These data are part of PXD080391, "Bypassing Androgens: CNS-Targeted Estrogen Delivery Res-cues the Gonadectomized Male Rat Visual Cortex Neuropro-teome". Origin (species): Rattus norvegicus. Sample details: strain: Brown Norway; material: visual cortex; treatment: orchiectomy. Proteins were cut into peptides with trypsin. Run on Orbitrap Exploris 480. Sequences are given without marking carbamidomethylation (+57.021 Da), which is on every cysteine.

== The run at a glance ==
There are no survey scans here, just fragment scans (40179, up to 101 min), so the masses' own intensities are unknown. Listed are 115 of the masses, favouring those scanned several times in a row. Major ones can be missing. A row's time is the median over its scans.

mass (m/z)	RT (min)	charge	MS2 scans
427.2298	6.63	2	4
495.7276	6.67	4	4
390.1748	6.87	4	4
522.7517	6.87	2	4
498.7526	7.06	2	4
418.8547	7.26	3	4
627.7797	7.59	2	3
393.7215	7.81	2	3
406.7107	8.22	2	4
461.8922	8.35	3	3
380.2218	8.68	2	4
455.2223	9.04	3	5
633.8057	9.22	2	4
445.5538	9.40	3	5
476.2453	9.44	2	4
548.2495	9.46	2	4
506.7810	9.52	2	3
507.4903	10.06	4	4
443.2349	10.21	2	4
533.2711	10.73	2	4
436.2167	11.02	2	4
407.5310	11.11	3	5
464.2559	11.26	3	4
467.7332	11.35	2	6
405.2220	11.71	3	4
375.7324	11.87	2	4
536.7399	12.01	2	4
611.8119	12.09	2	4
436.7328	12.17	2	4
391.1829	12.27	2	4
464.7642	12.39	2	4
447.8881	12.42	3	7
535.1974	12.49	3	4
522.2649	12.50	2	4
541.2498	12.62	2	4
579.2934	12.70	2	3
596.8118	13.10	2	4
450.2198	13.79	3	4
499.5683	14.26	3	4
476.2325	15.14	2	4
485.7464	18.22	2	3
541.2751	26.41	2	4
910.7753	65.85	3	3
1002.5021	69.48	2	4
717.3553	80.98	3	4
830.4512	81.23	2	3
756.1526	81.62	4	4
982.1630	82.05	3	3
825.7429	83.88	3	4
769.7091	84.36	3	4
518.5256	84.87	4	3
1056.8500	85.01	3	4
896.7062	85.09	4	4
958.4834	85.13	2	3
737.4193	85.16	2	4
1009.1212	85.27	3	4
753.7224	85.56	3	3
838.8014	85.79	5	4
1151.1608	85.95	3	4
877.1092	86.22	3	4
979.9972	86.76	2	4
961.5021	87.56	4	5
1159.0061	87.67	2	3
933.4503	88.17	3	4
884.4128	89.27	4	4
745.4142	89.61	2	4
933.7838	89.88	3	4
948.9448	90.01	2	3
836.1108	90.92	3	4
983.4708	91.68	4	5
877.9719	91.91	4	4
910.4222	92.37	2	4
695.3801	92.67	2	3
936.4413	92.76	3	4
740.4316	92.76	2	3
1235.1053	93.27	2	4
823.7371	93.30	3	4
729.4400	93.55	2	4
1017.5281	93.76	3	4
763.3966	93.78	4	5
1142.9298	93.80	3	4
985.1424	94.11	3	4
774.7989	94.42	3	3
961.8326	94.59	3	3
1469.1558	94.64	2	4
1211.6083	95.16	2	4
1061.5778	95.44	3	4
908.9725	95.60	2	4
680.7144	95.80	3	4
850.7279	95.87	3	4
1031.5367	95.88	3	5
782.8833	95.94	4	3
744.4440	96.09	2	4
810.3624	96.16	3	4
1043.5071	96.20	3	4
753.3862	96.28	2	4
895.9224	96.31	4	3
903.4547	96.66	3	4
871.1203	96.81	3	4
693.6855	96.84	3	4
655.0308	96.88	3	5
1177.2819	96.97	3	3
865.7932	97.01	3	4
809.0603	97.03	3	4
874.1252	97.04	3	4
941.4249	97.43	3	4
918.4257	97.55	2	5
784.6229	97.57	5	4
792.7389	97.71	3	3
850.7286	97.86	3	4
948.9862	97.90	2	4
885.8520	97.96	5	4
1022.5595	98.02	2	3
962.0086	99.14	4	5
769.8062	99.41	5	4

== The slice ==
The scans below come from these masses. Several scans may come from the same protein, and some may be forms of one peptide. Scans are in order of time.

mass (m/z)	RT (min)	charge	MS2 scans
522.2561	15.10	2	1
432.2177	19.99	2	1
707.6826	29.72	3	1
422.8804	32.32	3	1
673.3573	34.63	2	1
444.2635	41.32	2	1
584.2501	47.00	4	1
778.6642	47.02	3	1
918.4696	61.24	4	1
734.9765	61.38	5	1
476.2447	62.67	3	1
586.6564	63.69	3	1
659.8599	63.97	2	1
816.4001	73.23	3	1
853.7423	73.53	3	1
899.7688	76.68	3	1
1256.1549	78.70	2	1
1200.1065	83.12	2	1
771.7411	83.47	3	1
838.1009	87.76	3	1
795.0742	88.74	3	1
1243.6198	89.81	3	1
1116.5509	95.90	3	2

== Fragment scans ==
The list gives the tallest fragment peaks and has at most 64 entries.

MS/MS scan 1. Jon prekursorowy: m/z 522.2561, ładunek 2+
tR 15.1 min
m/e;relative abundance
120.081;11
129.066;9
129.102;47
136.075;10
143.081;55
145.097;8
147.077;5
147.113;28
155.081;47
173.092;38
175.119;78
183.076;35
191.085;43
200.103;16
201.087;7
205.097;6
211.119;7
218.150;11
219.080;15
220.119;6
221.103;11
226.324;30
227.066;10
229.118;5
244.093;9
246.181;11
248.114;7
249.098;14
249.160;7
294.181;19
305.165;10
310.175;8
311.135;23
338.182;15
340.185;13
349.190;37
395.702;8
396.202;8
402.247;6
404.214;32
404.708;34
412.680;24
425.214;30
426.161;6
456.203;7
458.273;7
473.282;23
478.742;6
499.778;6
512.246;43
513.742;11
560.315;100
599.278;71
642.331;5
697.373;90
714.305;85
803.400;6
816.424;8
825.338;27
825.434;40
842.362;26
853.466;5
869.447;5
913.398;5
Top candidate: SMQHSANLR - 0.99
Assignments: y(5) at 560.315, y(6) at 697.373, y(1) at 175.119, a(2) at 191.085, y(7) at 825.434, y(6)++ at 349.190, y(7)-NH3++ at 404.708, y(7)-H2O++ at 404.214, y(4) at 473.282, b(2) at 219.080, y(6)-H2O++ at 340.185, p-NH3++ at 513.742, y(8)++ at 478.742, y(3) at 402.247
Probably co-isolated: EAQDSSSYR (2+, m/z 521.73): b(2) at 201.087, y(2) at 338.182, y(3) at 425.214, y(4) at 512.246, y(5) at 599.278, y(6) at 714.305, y(7) at 842.362, y(8) at 913.398

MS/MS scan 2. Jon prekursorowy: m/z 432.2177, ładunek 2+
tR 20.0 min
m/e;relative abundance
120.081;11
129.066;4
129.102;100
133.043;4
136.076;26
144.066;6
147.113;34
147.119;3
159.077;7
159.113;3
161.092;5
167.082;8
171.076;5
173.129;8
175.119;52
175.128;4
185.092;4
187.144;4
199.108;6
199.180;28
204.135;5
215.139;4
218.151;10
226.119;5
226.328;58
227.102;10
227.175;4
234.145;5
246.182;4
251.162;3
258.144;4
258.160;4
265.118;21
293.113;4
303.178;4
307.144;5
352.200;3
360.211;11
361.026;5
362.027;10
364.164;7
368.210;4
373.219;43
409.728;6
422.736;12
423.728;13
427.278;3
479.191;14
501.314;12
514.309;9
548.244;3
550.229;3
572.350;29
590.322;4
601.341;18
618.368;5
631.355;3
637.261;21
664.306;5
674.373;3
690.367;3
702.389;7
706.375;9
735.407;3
Top candidate: no peptide assigned

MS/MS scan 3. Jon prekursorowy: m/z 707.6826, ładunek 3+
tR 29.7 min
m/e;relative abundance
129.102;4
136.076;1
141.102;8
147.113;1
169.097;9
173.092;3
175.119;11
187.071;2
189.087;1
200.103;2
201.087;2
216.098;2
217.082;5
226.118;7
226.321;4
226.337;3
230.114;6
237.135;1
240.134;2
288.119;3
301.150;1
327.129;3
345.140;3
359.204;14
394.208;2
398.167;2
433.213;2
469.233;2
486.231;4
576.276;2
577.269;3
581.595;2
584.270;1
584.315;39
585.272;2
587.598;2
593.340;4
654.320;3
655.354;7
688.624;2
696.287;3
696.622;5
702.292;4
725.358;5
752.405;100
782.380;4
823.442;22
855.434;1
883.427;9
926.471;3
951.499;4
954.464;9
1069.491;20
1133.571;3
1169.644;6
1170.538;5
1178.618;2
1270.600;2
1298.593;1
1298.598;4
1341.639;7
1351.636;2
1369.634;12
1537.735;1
Top candidate: EAERPAAGTADTQAPAPQPSR - 0.99
Assignments: y(7) at 752.405, y(5) at 584.315, y(8) at 823.442, b(11) at 1069.491, y(3) at 359.204, b(14) at 1369.634, y(1) at 175.119, b(10) at 954.464, b(9) at 883.427, int. PA at 169.097, int. PA-CO at 141.102, y(6) at 655.354, a(14) at 1341.639, int. PQ at 226.118, int. TQ at 230.114, b(12) at 1170.538, b(7) at 725.358, int. DT at 217.082, b(4) at 486.231, y(9) at 951.499, b(8) at 782.380, b(13) at 1298.598, a(10) at 926.471, b(6) at 654.320, int. DTQ-H2O at 327.129, a(2) at 173.092, int. DTQ at 345.140, int. TAD at 288.119, b(9)-H2O++ at 433.213, b(2) at 201.087, int. PAPQ at 394.208, int. QA at 200.103, int. PAA at 240.134, int. AD at 187.071, a(13) at 1270.600, a(9) at 855.434, int. TQA at 301.150, int. DT-CO at 189.087, b(16) at 1537.735

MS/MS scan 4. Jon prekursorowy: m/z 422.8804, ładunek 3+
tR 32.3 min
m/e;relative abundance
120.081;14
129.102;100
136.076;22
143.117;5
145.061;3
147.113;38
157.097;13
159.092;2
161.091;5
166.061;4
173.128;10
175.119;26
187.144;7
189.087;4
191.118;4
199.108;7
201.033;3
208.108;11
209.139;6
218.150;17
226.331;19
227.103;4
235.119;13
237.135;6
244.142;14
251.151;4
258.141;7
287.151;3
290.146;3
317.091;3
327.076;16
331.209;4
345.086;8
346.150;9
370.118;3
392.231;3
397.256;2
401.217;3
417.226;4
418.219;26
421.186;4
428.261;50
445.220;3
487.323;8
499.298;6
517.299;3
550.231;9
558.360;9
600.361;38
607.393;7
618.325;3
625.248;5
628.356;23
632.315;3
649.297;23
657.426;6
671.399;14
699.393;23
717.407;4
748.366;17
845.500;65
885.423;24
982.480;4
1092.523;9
Top candidate: GVQPHVVEMDR - 0.99
Assignments: a(2) at 129.102, y(1) at 175.119, y(7) at 885.423, b(7)-H2O at 699.393, y(5) at 649.297, y(6) at 748.366, b(2) at 157.097, y(4) at 550.231, b(10) at 1092.523, y(3) at 421.186, b(7) at 717.407, y(8) at 982.480, y(2) at 290.146

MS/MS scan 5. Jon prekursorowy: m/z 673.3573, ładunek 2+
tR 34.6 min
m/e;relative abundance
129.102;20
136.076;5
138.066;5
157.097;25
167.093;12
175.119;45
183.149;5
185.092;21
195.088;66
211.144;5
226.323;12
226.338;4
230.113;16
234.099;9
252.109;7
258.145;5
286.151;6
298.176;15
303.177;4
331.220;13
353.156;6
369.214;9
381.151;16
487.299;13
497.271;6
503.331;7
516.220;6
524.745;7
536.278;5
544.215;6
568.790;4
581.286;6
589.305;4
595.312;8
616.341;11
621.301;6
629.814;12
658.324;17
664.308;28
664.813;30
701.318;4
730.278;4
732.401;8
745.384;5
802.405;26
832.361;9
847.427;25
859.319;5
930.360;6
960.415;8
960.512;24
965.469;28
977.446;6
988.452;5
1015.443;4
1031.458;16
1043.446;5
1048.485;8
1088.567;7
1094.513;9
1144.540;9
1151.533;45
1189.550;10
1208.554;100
Top candidate: GVTQIDNDLKSR - 0.99
Assignments: y(1) at 175.119, y(7) at 847.427, b(2) at 157.097, y(8) at 960.512, a(2) at 129.102, y(6) at 732.401, y(10)++ at 595.312, y(9) at 1088.567, y(4) at 503.331, y(9)-NH3++ at 536.278, b(3) at 258.145
Probably co-isolated: SPLAQMEEERR (2+, m/z 673.33): b(2) at 185.092, b(3) at 298.176, y(2) at 331.220, b(4) at 369.214, b(5) at 497.271, y(4) at 589.305, y(7) at 977.446, b(9) at 1015.443, y(8) at 1048.485

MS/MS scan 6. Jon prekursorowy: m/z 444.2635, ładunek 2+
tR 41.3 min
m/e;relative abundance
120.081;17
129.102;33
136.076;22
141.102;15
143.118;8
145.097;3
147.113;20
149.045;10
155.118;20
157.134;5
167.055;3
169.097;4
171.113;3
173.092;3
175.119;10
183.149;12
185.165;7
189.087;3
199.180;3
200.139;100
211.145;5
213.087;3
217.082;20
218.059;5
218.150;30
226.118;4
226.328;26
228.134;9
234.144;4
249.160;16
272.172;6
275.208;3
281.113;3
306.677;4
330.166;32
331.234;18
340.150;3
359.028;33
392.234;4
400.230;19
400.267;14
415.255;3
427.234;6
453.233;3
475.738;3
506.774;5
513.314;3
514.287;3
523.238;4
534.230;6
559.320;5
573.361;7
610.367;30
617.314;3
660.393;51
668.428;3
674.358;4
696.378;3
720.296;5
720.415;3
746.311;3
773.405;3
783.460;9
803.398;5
Top candidate: NISEIIAK - 0.98
Assignments: a(2) at 200.139, y(6) at 660.393, y(1)-H2O at 129.102, int. ISE at 330.166, y(2) at 218.150, y(1) at 147.113, y(3) at 331.234, b(2) at 228.134, y(5) at 573.361

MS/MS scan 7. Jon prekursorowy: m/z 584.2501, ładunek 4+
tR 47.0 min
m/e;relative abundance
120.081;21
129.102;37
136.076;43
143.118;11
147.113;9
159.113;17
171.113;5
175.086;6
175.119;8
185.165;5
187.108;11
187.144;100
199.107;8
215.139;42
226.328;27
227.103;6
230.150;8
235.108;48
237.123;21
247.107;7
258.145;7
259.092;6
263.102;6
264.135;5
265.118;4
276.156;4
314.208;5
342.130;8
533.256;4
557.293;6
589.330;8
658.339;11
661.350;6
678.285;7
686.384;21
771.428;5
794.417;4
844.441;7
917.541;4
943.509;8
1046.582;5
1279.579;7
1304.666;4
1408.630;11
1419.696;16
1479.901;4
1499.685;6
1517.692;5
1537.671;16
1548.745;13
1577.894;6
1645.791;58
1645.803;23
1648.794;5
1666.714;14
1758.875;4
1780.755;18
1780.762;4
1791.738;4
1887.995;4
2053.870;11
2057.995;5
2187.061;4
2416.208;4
Top candidate: DFQYNEEEMRADKEEMNR - 0.90
Assignments: a(2) at 235.108, immonium Y at 136.076, immonium F at 120.081, y(12) at 1537.671, y(13) at 1666.714, y(11) at 1408.630, y(16)-H2O at 2053.870, y(1) at 175.119, y(10) at 1279.579, y(5) at 678.285, b(2) at 263.102, y(14) at 1780.762

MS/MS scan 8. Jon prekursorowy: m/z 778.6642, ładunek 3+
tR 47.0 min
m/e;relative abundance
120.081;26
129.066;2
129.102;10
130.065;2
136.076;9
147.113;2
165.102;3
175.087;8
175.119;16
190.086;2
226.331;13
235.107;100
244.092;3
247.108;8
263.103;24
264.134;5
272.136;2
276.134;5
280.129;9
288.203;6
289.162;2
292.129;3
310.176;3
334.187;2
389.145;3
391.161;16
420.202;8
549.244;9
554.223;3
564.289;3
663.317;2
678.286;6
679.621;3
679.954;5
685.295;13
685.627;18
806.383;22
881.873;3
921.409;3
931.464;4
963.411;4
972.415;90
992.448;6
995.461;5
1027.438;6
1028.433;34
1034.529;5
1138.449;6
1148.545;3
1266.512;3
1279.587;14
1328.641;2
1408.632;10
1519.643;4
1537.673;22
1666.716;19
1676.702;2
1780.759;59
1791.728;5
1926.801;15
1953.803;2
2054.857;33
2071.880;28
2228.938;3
Same neutral mass as scan 7, at another charge and at about the same time. The peaks in common include scan 7's b(2), y(1), y(5), y(10), y(11), y(12), y(13) and y(14).
Top candidate: DFQYNEEEMRADKEEMNR - 0.99
Assignments: a(2) at 235.107, y(15)++ at 972.415, y(14) at 1780.759, y(16)-NH3 at 2054.857, y(16) at 2071.880, immonium F at 120.081, b(2) at 263.103, y(12) at 1537.673, y(6) at 806.383, y(13) at 1666.716, b(3) at 391.161, y(1) at 175.119, y(15)-NH3 at 1926.801, y(10) at 1279.587, y(11) at 1408.632, immonium Y at 136.076, y(4) at 549.244, y(3) at 420.202, y(8) at 992.448, y(16)-H2O++ at 1027.438, y(5) at 678.286, int. FQ at 276.134, int. QY-CO at 264.134, y(15)-H2O++ at 963.411, y(7) at 921.409, y(14)-H2O++ at 881.873, int. NE at 244.092, b(4) at 554.223, y(9) at 1148.545, int. QY at 292.129, y(2)-NH3 at 272.136, y(2) at 289.162

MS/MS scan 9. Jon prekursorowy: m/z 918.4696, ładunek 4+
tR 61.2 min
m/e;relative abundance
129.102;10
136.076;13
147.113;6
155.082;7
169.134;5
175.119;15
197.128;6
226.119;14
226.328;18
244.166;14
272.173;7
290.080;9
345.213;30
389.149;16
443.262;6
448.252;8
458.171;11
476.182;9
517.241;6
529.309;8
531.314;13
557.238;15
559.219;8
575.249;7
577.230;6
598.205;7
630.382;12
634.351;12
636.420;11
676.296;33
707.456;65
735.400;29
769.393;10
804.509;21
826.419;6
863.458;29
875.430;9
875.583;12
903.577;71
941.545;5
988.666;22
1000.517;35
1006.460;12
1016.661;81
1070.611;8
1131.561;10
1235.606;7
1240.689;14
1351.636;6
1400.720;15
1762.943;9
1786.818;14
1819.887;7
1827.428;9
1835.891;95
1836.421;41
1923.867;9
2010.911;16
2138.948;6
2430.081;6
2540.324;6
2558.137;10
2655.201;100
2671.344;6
Top candidate: RPGIIVAPVLPGAYQQSHSQGYGYMHQTSVSSVR - 0.99
Assignments: y(24) at 2655.201, b(10) at 1016.661, b(9) at 903.577, b(7) at 707.456, y(9) at 1000.517, y(8) at 863.458, y(7) at 735.400, a(10) at 988.666, b(8) at 804.509, y(18) at 2010.911, y(1) at 175.119, y(16) at 1786.818, int. PGA at 226.119, immonium Y at 136.076, y(6) at 634.351, a(9) at 875.583, b(6) at 636.420, y(10) at 1131.561, y(23) at 2558.137, y(17) at 1923.867, y(5)-H2O at 529.309, y(4) at 448.252, int. PG at 155.082, int. PV at 197.128, int. PGAYQ at 517.241, y(21) at 2430.081, y(12) at 1351.636, b(25) at 2671.344, b(24) at 2540.324, int. PV-CO at 169.134

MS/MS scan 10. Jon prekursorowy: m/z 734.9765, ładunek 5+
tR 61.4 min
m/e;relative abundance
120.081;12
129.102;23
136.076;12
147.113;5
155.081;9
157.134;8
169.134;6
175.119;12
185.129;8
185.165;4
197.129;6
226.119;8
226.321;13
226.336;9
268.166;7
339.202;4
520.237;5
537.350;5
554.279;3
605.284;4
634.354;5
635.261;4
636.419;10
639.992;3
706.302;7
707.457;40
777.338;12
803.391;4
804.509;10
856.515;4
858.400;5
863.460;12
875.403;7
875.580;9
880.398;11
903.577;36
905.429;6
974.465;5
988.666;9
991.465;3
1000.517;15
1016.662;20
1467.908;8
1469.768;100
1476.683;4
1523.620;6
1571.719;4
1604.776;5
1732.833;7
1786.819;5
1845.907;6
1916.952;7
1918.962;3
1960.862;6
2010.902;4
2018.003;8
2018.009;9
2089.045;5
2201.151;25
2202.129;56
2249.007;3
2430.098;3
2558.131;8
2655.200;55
The same neutral mass as scan 9, in a different charge state and at about the same time. The peaks in common include scan 9's y(6), y(8), y(9), y(16), y(18), y(21), y(23) and y(24).
Top candidate: RPGIIVAPVLPGAYQQSHSQGYGYMHQTSVSSVR - 0.90
Assignments: y(24) at 2655.200, b(7) at 707.457, b(9) at 903.577, b(10) at 1016.662, y(9) at 1000.517, y(8) at 863.460, immonium Y at 136.076, y(1) at 175.119, b(6) at 636.419, b(8) at 804.509, a(10) at 988.666, a(9) at 875.580, y(23) at 2558.131, int. PGA at 226.119, int. PGI at 268.166, y(16) at 1786.819, b(5) at 537.350, y(6) at 634.354, y(18) at 2010.902, y(14) at 1571.719, int. LPGA at 339.202, y(20)-H2O at 2249.007, y(21) at 2430.098
Probably co-isolated: LATALQKLEEAEKAADESER (3+, m/z 734.71): b(2) at 185.129, y(4) at 520.237, y(5) at 635.261, y(6) at 706.302, y(7) at 777.338, y(8) at 905.429, y(13) at 1476.683, y(14) at 1604.776, y(15) at 1732.833, y(16) at 1845.907, y(17) at 1916.952, y(18) at 2018.003, y(19) at 2089.045

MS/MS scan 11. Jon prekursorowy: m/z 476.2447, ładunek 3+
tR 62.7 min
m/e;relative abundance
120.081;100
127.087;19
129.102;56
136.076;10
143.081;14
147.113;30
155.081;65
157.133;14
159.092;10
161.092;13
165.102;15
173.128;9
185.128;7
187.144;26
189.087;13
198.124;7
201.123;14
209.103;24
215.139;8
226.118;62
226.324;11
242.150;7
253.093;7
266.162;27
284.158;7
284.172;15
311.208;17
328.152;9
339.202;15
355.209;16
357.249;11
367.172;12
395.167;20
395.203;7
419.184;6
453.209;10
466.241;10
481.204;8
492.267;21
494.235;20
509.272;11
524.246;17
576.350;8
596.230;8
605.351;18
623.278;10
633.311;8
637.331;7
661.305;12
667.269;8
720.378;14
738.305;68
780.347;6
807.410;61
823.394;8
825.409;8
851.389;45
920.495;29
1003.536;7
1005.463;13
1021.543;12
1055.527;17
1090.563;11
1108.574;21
Top candidate: FQWDMAKYPIK - 0.60; or something else - 0.40
Assignments: immonium F at 120.081, y(1)-H2O at 129.102, y(1) at 147.113, y(3) at 357.249, immonium Y at 136.076, immonium W at 159.092

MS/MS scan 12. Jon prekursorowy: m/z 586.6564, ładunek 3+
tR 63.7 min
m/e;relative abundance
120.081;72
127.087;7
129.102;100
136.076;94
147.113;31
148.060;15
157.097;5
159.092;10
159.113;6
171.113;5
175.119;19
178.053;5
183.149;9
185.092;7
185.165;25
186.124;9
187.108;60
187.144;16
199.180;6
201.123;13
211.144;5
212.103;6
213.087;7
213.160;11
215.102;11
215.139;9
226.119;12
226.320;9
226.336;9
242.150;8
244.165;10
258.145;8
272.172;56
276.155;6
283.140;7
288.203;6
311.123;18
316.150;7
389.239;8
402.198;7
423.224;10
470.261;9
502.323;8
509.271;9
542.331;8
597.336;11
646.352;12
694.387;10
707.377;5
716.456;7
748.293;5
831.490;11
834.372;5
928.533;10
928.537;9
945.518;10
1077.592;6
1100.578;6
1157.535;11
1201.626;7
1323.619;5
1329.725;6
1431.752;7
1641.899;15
Top candidate: DVTIKSDAPDTLLLEK - 0.99
Assignments: y(1)-H2O at 129.102, a(2) at 187.108, y(1) at 147.113, b(2) at 215.102, y(7) at 831.490, y(8) at 928.537, y(4) at 502.323, y(3) at 389.239, y(2)-H2O at 258.145, b(3) at 316.150, y(6) at 716.456, y(11) at 1201.626, y(12) at 1329.725, y(2) at 276.155

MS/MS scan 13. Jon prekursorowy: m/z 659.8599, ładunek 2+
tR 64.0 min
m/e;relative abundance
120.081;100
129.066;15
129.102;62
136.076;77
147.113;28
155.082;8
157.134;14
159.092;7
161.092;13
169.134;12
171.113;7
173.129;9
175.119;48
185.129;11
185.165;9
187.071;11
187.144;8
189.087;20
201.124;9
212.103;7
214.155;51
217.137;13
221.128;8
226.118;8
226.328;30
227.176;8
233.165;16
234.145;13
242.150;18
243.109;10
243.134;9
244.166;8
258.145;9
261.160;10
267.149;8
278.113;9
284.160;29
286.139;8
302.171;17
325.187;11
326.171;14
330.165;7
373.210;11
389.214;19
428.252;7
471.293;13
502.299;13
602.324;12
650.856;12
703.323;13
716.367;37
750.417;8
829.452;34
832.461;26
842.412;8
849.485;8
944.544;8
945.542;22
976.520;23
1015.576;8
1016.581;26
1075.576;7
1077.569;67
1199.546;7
Top candidate: QITFLNAQIDR - 0.99
Assignments: immonium F at 120.081, y(9) at 1077.569, a(2) at 214.155, y(1) at 175.119, y(6) at 716.367, y(7) at 829.452, y(8) at 976.520, b(2) at 242.150, b(3)-NH3 at 326.171, p-H2O++ at 650.856, y(5) at 602.324, b(3)-H2O at 325.187

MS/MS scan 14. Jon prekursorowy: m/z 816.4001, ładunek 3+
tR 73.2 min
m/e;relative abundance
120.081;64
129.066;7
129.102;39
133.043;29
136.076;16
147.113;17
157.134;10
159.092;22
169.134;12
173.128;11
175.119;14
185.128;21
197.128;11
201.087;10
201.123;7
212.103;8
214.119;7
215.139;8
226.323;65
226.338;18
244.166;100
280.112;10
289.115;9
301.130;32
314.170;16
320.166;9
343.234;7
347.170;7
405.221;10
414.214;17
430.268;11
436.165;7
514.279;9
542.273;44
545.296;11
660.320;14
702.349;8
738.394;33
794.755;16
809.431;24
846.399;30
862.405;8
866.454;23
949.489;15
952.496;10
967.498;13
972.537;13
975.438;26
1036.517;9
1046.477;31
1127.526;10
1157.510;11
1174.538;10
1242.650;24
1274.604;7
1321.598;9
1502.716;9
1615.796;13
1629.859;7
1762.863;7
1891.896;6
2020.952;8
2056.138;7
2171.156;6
Top candidate: SSNVLSEDQDSYLCNVTLFKK - 0.60; or something else - 0.40
Assignments: immonium F at 120.081, y(1)-H2O at 129.102, immonium C(cam) at 133.043, y(1) at 147.113, immonium Y at 136.076, y(13) at 1615.796, b(3) at 289.115

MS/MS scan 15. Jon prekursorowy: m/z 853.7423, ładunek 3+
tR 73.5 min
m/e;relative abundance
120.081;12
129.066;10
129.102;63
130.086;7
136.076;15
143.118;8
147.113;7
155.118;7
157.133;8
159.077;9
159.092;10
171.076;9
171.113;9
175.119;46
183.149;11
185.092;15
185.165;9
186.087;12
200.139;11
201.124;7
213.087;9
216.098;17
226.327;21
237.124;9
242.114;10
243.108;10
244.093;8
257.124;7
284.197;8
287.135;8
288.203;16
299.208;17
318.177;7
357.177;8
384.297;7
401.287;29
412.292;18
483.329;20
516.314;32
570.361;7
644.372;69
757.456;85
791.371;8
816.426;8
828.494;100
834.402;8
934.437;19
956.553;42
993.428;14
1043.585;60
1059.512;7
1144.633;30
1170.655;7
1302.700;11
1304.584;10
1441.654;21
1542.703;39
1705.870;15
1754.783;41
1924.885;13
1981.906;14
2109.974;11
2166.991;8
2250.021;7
Top candidate: GAQATPIQHSFLTDVSDVQEMER - 0.60; or something else - 0.40
Assignments: y(1) at 175.119, y(8) at 993.428, immonium F at 120.081, b(2) at 129.066, y(6) at 791.371, y(2)-NH3 at 287.135, b(3) at 257.124
Probably co-isolated: KAVLASMDNENMHTPDIGGQGTTSQAIQDIIR (4+, m/z 853.67): b(2) at 200.139, y(2) at 288.203, b(3) at 299.208, y(3) at 401.287, b(4) at 412.292, b(5) at 483.329, y(4) at 516.314, b(6) at 570.361, y(5) at 644.372, y(6) at 757.456, b(8) at 816.426, y(7) at 828.494, y(8) at 956.553, y(9) at 1043.585, b(10) at 1059.512, y(10) at 1144.633, y(12) at 1302.700, b(13) at 1441.654, b(14) at 1542.703, b(16) at 1754.783, b(18) at 1924.885, b(19) at 1981.906, b(20) at 2109.974, b(21) at 2166.991

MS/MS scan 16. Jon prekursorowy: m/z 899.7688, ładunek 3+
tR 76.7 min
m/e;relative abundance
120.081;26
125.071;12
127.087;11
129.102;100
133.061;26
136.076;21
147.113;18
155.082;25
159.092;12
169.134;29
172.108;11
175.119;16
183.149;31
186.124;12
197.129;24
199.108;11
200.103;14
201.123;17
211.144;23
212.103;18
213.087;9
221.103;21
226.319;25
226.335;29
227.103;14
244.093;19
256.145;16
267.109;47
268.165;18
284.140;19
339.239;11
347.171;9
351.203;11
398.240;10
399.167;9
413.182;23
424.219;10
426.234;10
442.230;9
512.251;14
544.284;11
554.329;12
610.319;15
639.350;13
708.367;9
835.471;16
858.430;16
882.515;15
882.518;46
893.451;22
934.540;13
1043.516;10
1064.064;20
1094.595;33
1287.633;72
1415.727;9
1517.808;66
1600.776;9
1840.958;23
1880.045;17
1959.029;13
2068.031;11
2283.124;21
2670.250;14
Top candidate: QAFSMYEPGSALKPFGGAPGDELATR - 0.90
Assignments: y(13) at 1287.633, immonium F at 120.081, y(19) at 1840.958, immonium Y at 136.076, y(8) at 858.430, y(1) at 175.119, b(2) at 200.103, a(2) at 172.108, y(11) at 1043.516, y(14)++ at 708.367, y(14) at 1415.727, b(3) at 347.171

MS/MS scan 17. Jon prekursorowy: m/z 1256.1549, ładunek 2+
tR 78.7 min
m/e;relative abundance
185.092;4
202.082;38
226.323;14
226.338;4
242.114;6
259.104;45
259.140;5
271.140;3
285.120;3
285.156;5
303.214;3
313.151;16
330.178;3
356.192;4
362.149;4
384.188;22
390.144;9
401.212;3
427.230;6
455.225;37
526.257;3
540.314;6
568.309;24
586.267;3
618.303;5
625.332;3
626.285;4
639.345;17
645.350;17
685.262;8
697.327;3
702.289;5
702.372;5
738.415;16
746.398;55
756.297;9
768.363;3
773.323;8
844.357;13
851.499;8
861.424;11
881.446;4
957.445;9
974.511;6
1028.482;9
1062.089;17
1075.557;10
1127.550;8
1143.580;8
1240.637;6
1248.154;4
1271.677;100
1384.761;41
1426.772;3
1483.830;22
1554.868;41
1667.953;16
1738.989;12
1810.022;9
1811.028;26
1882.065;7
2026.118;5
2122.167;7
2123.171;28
Top candidate: NSGMPSGAAAIAVLPVTLDTPMNRK - 0.99
Assignments: y(11) at 1271.677, y(6) at 746.398, b(3) at 259.104, y(14) at 1554.868, y(12) at 1384.761, b(2) at 202.082, int. PSGAAA at 455.225, int. PSGAA at 384.188, y(13) at 1483.830, y(5) at 645.350, y(15) at 1667.953, int. PSGA at 313.151, b(10) at 844.357, y(16) at 1738.989, y(7) at 861.424, y(9) at 1075.557, b(11) at 957.445, b(4) at 390.144, y(17) at 1810.022, b(12) at 1028.482, b(9)-NH3 at 756.297, b(13) at 1127.550, b(8)-NH3 at 685.262, b(9) at 773.323, y(21) at 2122.167, y(8) at 974.511, b(14) at 1240.637, int. PSG at 242.114, b(8) at 702.289, a(4) at 362.149, int. PS at 185.092, int. GAAA at 271.140, y(2) at 303.214

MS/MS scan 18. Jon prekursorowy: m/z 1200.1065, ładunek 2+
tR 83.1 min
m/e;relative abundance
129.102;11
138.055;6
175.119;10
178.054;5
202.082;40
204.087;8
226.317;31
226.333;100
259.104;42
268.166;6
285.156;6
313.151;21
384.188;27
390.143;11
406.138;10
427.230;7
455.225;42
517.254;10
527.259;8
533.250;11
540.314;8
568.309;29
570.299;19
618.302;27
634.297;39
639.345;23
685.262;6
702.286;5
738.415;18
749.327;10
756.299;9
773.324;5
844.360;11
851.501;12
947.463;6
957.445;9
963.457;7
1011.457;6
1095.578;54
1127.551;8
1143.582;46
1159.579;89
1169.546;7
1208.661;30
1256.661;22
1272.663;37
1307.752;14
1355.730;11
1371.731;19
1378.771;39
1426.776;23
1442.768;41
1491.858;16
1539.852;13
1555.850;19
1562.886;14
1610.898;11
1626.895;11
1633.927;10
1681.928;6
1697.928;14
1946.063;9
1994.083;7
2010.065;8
Relative to scan 17, the neutral mass is about 112.10 Da lighter. The peaks in common include that scan's b(2), b(3), b(4), b(8), b(9), b(10), b(11) and b(13). Moved by the same mass: that scan's y(5) to 533.250 (y(4) here), y(6) to 634.297 (y(5) here), y(7) to 749.327 (y(6) here), y(9) to 963.457 (y(8) here), y(11) to 1159.579 (y(10) here).
Top candidate: NSGMPSGAAAIAVLPVTLDTPM[Oxidation]NR - 0.99
Assignments: y(10) at 1159.579, y(10)-CH4SO at 1095.578, int. PSGAAA at 455.225, b(3) at 259.104, y(13) at 1442.768, b(2) at 202.082, y(13)-CH4SO at 1378.771, y(5) at 634.297, y(11) at 1272.663, y(11)-CH4SO at 1208.661, int. PSGAA at 384.188, int. PSGA at 313.151, y(12) at 1371.731, y(14) at 1555.850, y(5)-CH4SO at 570.299, y(14)-CH4SO at 1491.858, y(15)-CH4SO at 1562.886, y(16) at 1697.928, y(15) at 1626.895, y(4) at 533.250, b(4) at 390.143, b(10) at 844.360, y(16)-CH4SO at 1633.927, y(1) at 175.119, y(6) at 749.327, y(20)-CH4SO at 1946.063, b(9)-NH3 at 756.299, b(11) at 957.445, y(20) at 2010.065, b(13) at 1127.551, y(8) at 963.457, b(12)-NH3 at 1011.457, b(8)-NH3 at 685.262, b(8) at 702.286, b(9) at 773.324

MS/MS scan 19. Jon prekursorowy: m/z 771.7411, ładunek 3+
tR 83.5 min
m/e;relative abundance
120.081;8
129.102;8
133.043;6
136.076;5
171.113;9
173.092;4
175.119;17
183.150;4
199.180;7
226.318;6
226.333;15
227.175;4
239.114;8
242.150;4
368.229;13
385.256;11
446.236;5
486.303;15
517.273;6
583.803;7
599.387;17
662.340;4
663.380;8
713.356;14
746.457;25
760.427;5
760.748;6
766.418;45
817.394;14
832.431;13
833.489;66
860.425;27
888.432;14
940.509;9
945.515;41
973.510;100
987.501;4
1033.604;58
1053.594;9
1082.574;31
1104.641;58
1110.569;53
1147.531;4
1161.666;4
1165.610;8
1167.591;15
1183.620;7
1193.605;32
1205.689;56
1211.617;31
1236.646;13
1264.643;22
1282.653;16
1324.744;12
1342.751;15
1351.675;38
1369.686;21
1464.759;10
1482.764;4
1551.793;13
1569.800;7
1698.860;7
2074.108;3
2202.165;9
Top candidate: LLGDQKVDAILCVAGGWAGGNAK - 0.90
Assignments: y(9) at 817.394, y(10) at 888.432, b(10) at 1053.594, b(9) at 940.509, y(1)-H2O at 129.102, a(2) at 199.180, immonium C(cam) at 133.043, y(6) at 517.273, y(5) at 446.236, y(11) at 987.501, b(2) at 227.175, y(12) at 1147.531
Probably co-isolated: LGAAERDFIHTASLSFLTPLR (3+, m/z 772.42): b(2) at 171.113, y(1) at 175.119, b(3) at 242.150, y(3) at 385.256, y(4) at 486.303, y(5) at 599.387, b(7) at 713.356, y(6) at 746.457, y(7) at 833.489, b(8) at 860.425, b(9) at 973.510, y(9) at 1033.604, y(10) at 1104.641, b(10) at 1110.569, y(11) at 1205.689, b(11) at 1211.617, b(12) at 1282.653, y(12) at 1342.751, b(13) at 1369.686, b(14) at 1482.764, b(15) at 1569.800, y(18) at 2074.108, y(20) at 2202.165

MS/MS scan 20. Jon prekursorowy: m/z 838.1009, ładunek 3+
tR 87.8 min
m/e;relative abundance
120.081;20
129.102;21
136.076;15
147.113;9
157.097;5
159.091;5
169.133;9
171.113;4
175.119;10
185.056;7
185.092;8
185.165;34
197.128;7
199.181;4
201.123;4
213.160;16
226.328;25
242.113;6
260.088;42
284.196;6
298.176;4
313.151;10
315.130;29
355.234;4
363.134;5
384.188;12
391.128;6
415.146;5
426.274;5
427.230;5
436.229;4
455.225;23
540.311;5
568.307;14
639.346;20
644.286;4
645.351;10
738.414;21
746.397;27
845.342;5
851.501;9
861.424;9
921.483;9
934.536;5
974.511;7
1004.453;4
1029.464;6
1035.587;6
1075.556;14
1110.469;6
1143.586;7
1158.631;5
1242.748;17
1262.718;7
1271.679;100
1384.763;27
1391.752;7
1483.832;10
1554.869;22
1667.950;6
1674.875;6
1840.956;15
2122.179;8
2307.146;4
Relative to scan 17, the neutral mass is about 0.99 Da heavier. Recurring here: scan 17's y(8), y(9), y(11), y(12), y(13), y(14), y(15) and y(21). Moved by the same mass: scan 17's b(3) to 260.088, b(4) to 391.128, b(10) to 845.342, b(12) to 1029.464.
Top candidate: N[Deamidated]SGMPSGAAAIAVLPVTLDTPMNRK - 0.90
Assignments: y(11) at 1271.679, b(3) at 260.088, y(12) at 1384.763, y(6) at 746.397, int. PSGAAA at 455.225, y(14) at 1554.869, y(1)-H2O at 129.102, y(9) at 1075.556, int. PSGAA at 384.188, int. PSGA at 313.151, y(13) at 1483.832, y(5) at 645.351, y(1) at 147.113, y(7) at 861.424, y(21) at 2122.179, b(2)-H2O at 185.056, y(8) at 974.511, y(15) at 1667.950, int. IAV at 284.196, b(4) at 391.128, int. PSG at 242.113, b(12) at 1029.464, a(4) at 363.134, b(10) at 845.342, int. PVT at 298.176, int. AIAV at 355.234

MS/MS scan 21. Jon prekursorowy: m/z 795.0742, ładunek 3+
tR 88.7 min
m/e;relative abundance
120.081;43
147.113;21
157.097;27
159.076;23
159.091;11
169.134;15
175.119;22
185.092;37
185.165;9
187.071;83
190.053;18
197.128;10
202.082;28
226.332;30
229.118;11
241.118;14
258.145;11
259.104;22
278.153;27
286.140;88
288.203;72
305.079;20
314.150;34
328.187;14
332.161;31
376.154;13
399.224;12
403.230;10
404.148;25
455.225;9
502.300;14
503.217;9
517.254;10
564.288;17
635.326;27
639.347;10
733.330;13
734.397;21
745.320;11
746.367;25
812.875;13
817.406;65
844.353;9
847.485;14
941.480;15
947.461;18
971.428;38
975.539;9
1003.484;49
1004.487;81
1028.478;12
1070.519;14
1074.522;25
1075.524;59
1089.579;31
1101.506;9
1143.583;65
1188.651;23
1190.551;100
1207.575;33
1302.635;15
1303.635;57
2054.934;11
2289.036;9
Relative to scan 18, this peptide measures about 16.00 Da lighter. Recurring here: that scan's b(2), b(3) and y(1). Moved by the same mass: that scan's y(4) to 517.254, y(6) to 733.330, y(8) to 947.461, y(10) to 1143.583.
Top candidate: NSGMPSGAAAIAVLPVTLDTPMNR - 0.90
Assignments: y(10) at 1143.583, b(2) at 202.082, y(1) at 175.119, b(3) at 259.104, y(8) at 947.461, y(6) at 733.330, b(12) at 1028.478, y(4) at 517.254

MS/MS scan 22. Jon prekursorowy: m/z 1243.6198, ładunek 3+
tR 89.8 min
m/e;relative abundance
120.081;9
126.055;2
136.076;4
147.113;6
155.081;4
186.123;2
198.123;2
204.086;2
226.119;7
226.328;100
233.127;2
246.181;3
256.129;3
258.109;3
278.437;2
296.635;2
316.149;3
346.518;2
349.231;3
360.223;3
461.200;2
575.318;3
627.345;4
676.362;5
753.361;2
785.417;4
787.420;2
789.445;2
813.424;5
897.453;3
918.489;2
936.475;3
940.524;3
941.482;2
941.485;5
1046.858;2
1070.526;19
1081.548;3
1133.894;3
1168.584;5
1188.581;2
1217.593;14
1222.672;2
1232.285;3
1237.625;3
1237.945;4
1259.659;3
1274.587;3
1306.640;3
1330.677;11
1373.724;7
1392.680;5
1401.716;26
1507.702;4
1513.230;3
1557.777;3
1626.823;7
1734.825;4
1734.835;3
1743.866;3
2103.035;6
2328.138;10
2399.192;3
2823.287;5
Top candidate: RVEEIWQEFLAPGAPSAINLDSHSYEITSQNVK - 0.99
Assignments: b(11) at 1401.716, b(8) at 1070.526, b(9) at 1217.593, b(10) at 1330.677, y(22) at 2328.138, b(2)-NH3++ at 120.081, b(14) at 1626.823, a(11) at 1373.724, int. APG at 226.119, y(19) at 2103.035, y(1) at 147.113, b(6) at 813.424, y(10) at 1168.584, y(6) at 676.362, b(7) at 941.485, y(12) at 1392.680, y(13) at 1507.702, int. PG at 155.081, y(15) at 1734.825, b(5) at 627.345, p-NH3+++ at 1237.945, immonium Y at 136.076, y(3) at 360.223, y(9) at 1081.548, y(23) at 2399.192, int. LDS at 316.149, int. APS at 256.129, y(5) at 575.318, y(2) at 246.181, int. QE at 258.109, p-H2O+++ at 1237.625, b(16)-NH3++ at 897.453, b(17)++ at 941.482, y(7) at 789.445, y(8) at 918.489

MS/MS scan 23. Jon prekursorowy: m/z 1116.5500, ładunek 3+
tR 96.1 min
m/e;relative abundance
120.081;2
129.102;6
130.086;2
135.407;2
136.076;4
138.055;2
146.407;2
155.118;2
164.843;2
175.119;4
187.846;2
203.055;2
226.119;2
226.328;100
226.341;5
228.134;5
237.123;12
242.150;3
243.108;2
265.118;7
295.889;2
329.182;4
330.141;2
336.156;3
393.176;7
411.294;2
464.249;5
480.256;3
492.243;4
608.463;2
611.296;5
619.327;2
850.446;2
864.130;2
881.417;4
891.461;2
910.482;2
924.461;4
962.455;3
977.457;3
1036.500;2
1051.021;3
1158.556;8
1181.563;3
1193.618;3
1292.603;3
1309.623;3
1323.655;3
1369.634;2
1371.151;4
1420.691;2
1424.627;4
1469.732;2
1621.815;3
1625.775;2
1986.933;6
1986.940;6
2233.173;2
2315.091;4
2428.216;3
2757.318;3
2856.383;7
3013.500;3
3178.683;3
Top candidate: TYAGVVNSQLSQLPQHSIDQGAEDVVMAFSR - 0.99
Assignments: a(2) at 237.123, b(4) at 393.176, b(2) at 265.118, y(26) at 2856.383, y(18) at 1986.933, y(5) at 611.296, a(5) at 464.249, int. AGV at 228.134, int. SQL at 329.182, b(5) at 492.243, y(16)++ at 881.417, immonium Y at 136.076, y(21) at 2315.091, y(1) at 175.119, y(8) at 924.461, y(22) at 2428.216, y(4) at 480.256, y(25) at 2757.318, y(12)-NH3 at 1292.603, y(11) at 1181.563, y(12) at 1309.623, b(3) at 336.156, y(27)-NH3++ at 1469.732, int. NSQ at 330.141, immonium F at 120.081

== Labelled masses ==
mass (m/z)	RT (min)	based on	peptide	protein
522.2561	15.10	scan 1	SMQHSANLR	Nebl
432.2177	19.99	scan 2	unassigned	-
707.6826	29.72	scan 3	EAERPAAGTADTQAPAPQPSR	Custos
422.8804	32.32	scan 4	GVQPHVVEMDR	Nebl
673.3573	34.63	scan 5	GVTQIDNDLKSR	Atp6v1c1
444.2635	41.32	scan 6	NISEIIAK	Atp6v1c1
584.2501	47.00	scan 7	DFQYNEEEMRADKEEMNR	Atp6v1c1
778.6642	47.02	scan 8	DFQYNEEEMRADKEEMNR	Atp6v1c1
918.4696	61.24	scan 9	RPGIIVAPVLPGAYQQSHSQGYGYMHQTSVSSVR	Nebl
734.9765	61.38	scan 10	RPGIIVAPVLPGAYQQSHSQGYGYMHQTSVSSVR	Nebl
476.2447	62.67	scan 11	FQWDMAKYPIK (uncertain)	Atp6v1c1, if the peptide is right
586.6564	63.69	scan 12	DVTIKSDAPDTLLLEK	Rabggtb
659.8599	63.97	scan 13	QITFLNAQIDR	RCG20857 (A6JDP6)
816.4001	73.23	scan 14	SSNVLSEDQDSYLCNVTLFKK (uncertain)	Atp6v1c1, if the peptide is right
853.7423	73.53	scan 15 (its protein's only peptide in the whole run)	GAQATPIQHSFLTDVSDVQEMER (uncertain)	Ccdc28a, if the peptide is right (rests on one peptide)
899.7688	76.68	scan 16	QAFSMYEPGSALKPFGGAPGDELATR	Git1
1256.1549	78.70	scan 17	NSGMPSGAAAIAVLPVTLDTPMNRK	Qdpr
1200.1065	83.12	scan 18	NSGMPSGAAAIAVLPVTLDTPM[Oxidation]NR	Qdpr
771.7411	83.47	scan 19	LLGDQKVDAILCVAGGWAGGNAK	Qdpr
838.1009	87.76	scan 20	N[Deamidated]SGMPSGAAAIAVLPVTLDTPMNRK	Qdpr
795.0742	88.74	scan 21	NSGMPSGAAAIAVLPVTLDTPMNR	Qdpr
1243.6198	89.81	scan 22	RVEEIWQEFLAPGAPSAINLDSHSYEITSQNVK	RCG20857 (A6JDP6)
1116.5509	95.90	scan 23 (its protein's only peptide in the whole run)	TYAGVVNSQLSQLPQHSIDQGAEDVVMAFSR	Ctnnbip1 (rests on one peptide)

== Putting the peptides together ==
- Scans 1, 4, 9 and 10: 3 peptides of Lasp-2 (Nebl, A6JM82). These scans cover residues 160-213 of its 270 residues.
- Scans 5, 6, 7 and 8: 3 peptides of V-type proton ATPase subunit C 1 (Atp6v1c1, Q5FVI6). These scans cover residues 120-139 and 250-267 of its 382 residues. Scans 11 and 14 may belong here too.
- Scans 13 and 22: 2 peptides of RCG20857 (rCG_20857, A6JDP6). These scans cover residues 229-239 and 306-338 of its 395 residues.
- Scans 17, 18, 19, 20 and 21: 3 peptides of Dihydropteridine reductase (Qdpr, P11348). These scans cover residues 71-93 and 165-189 of its 241 residues.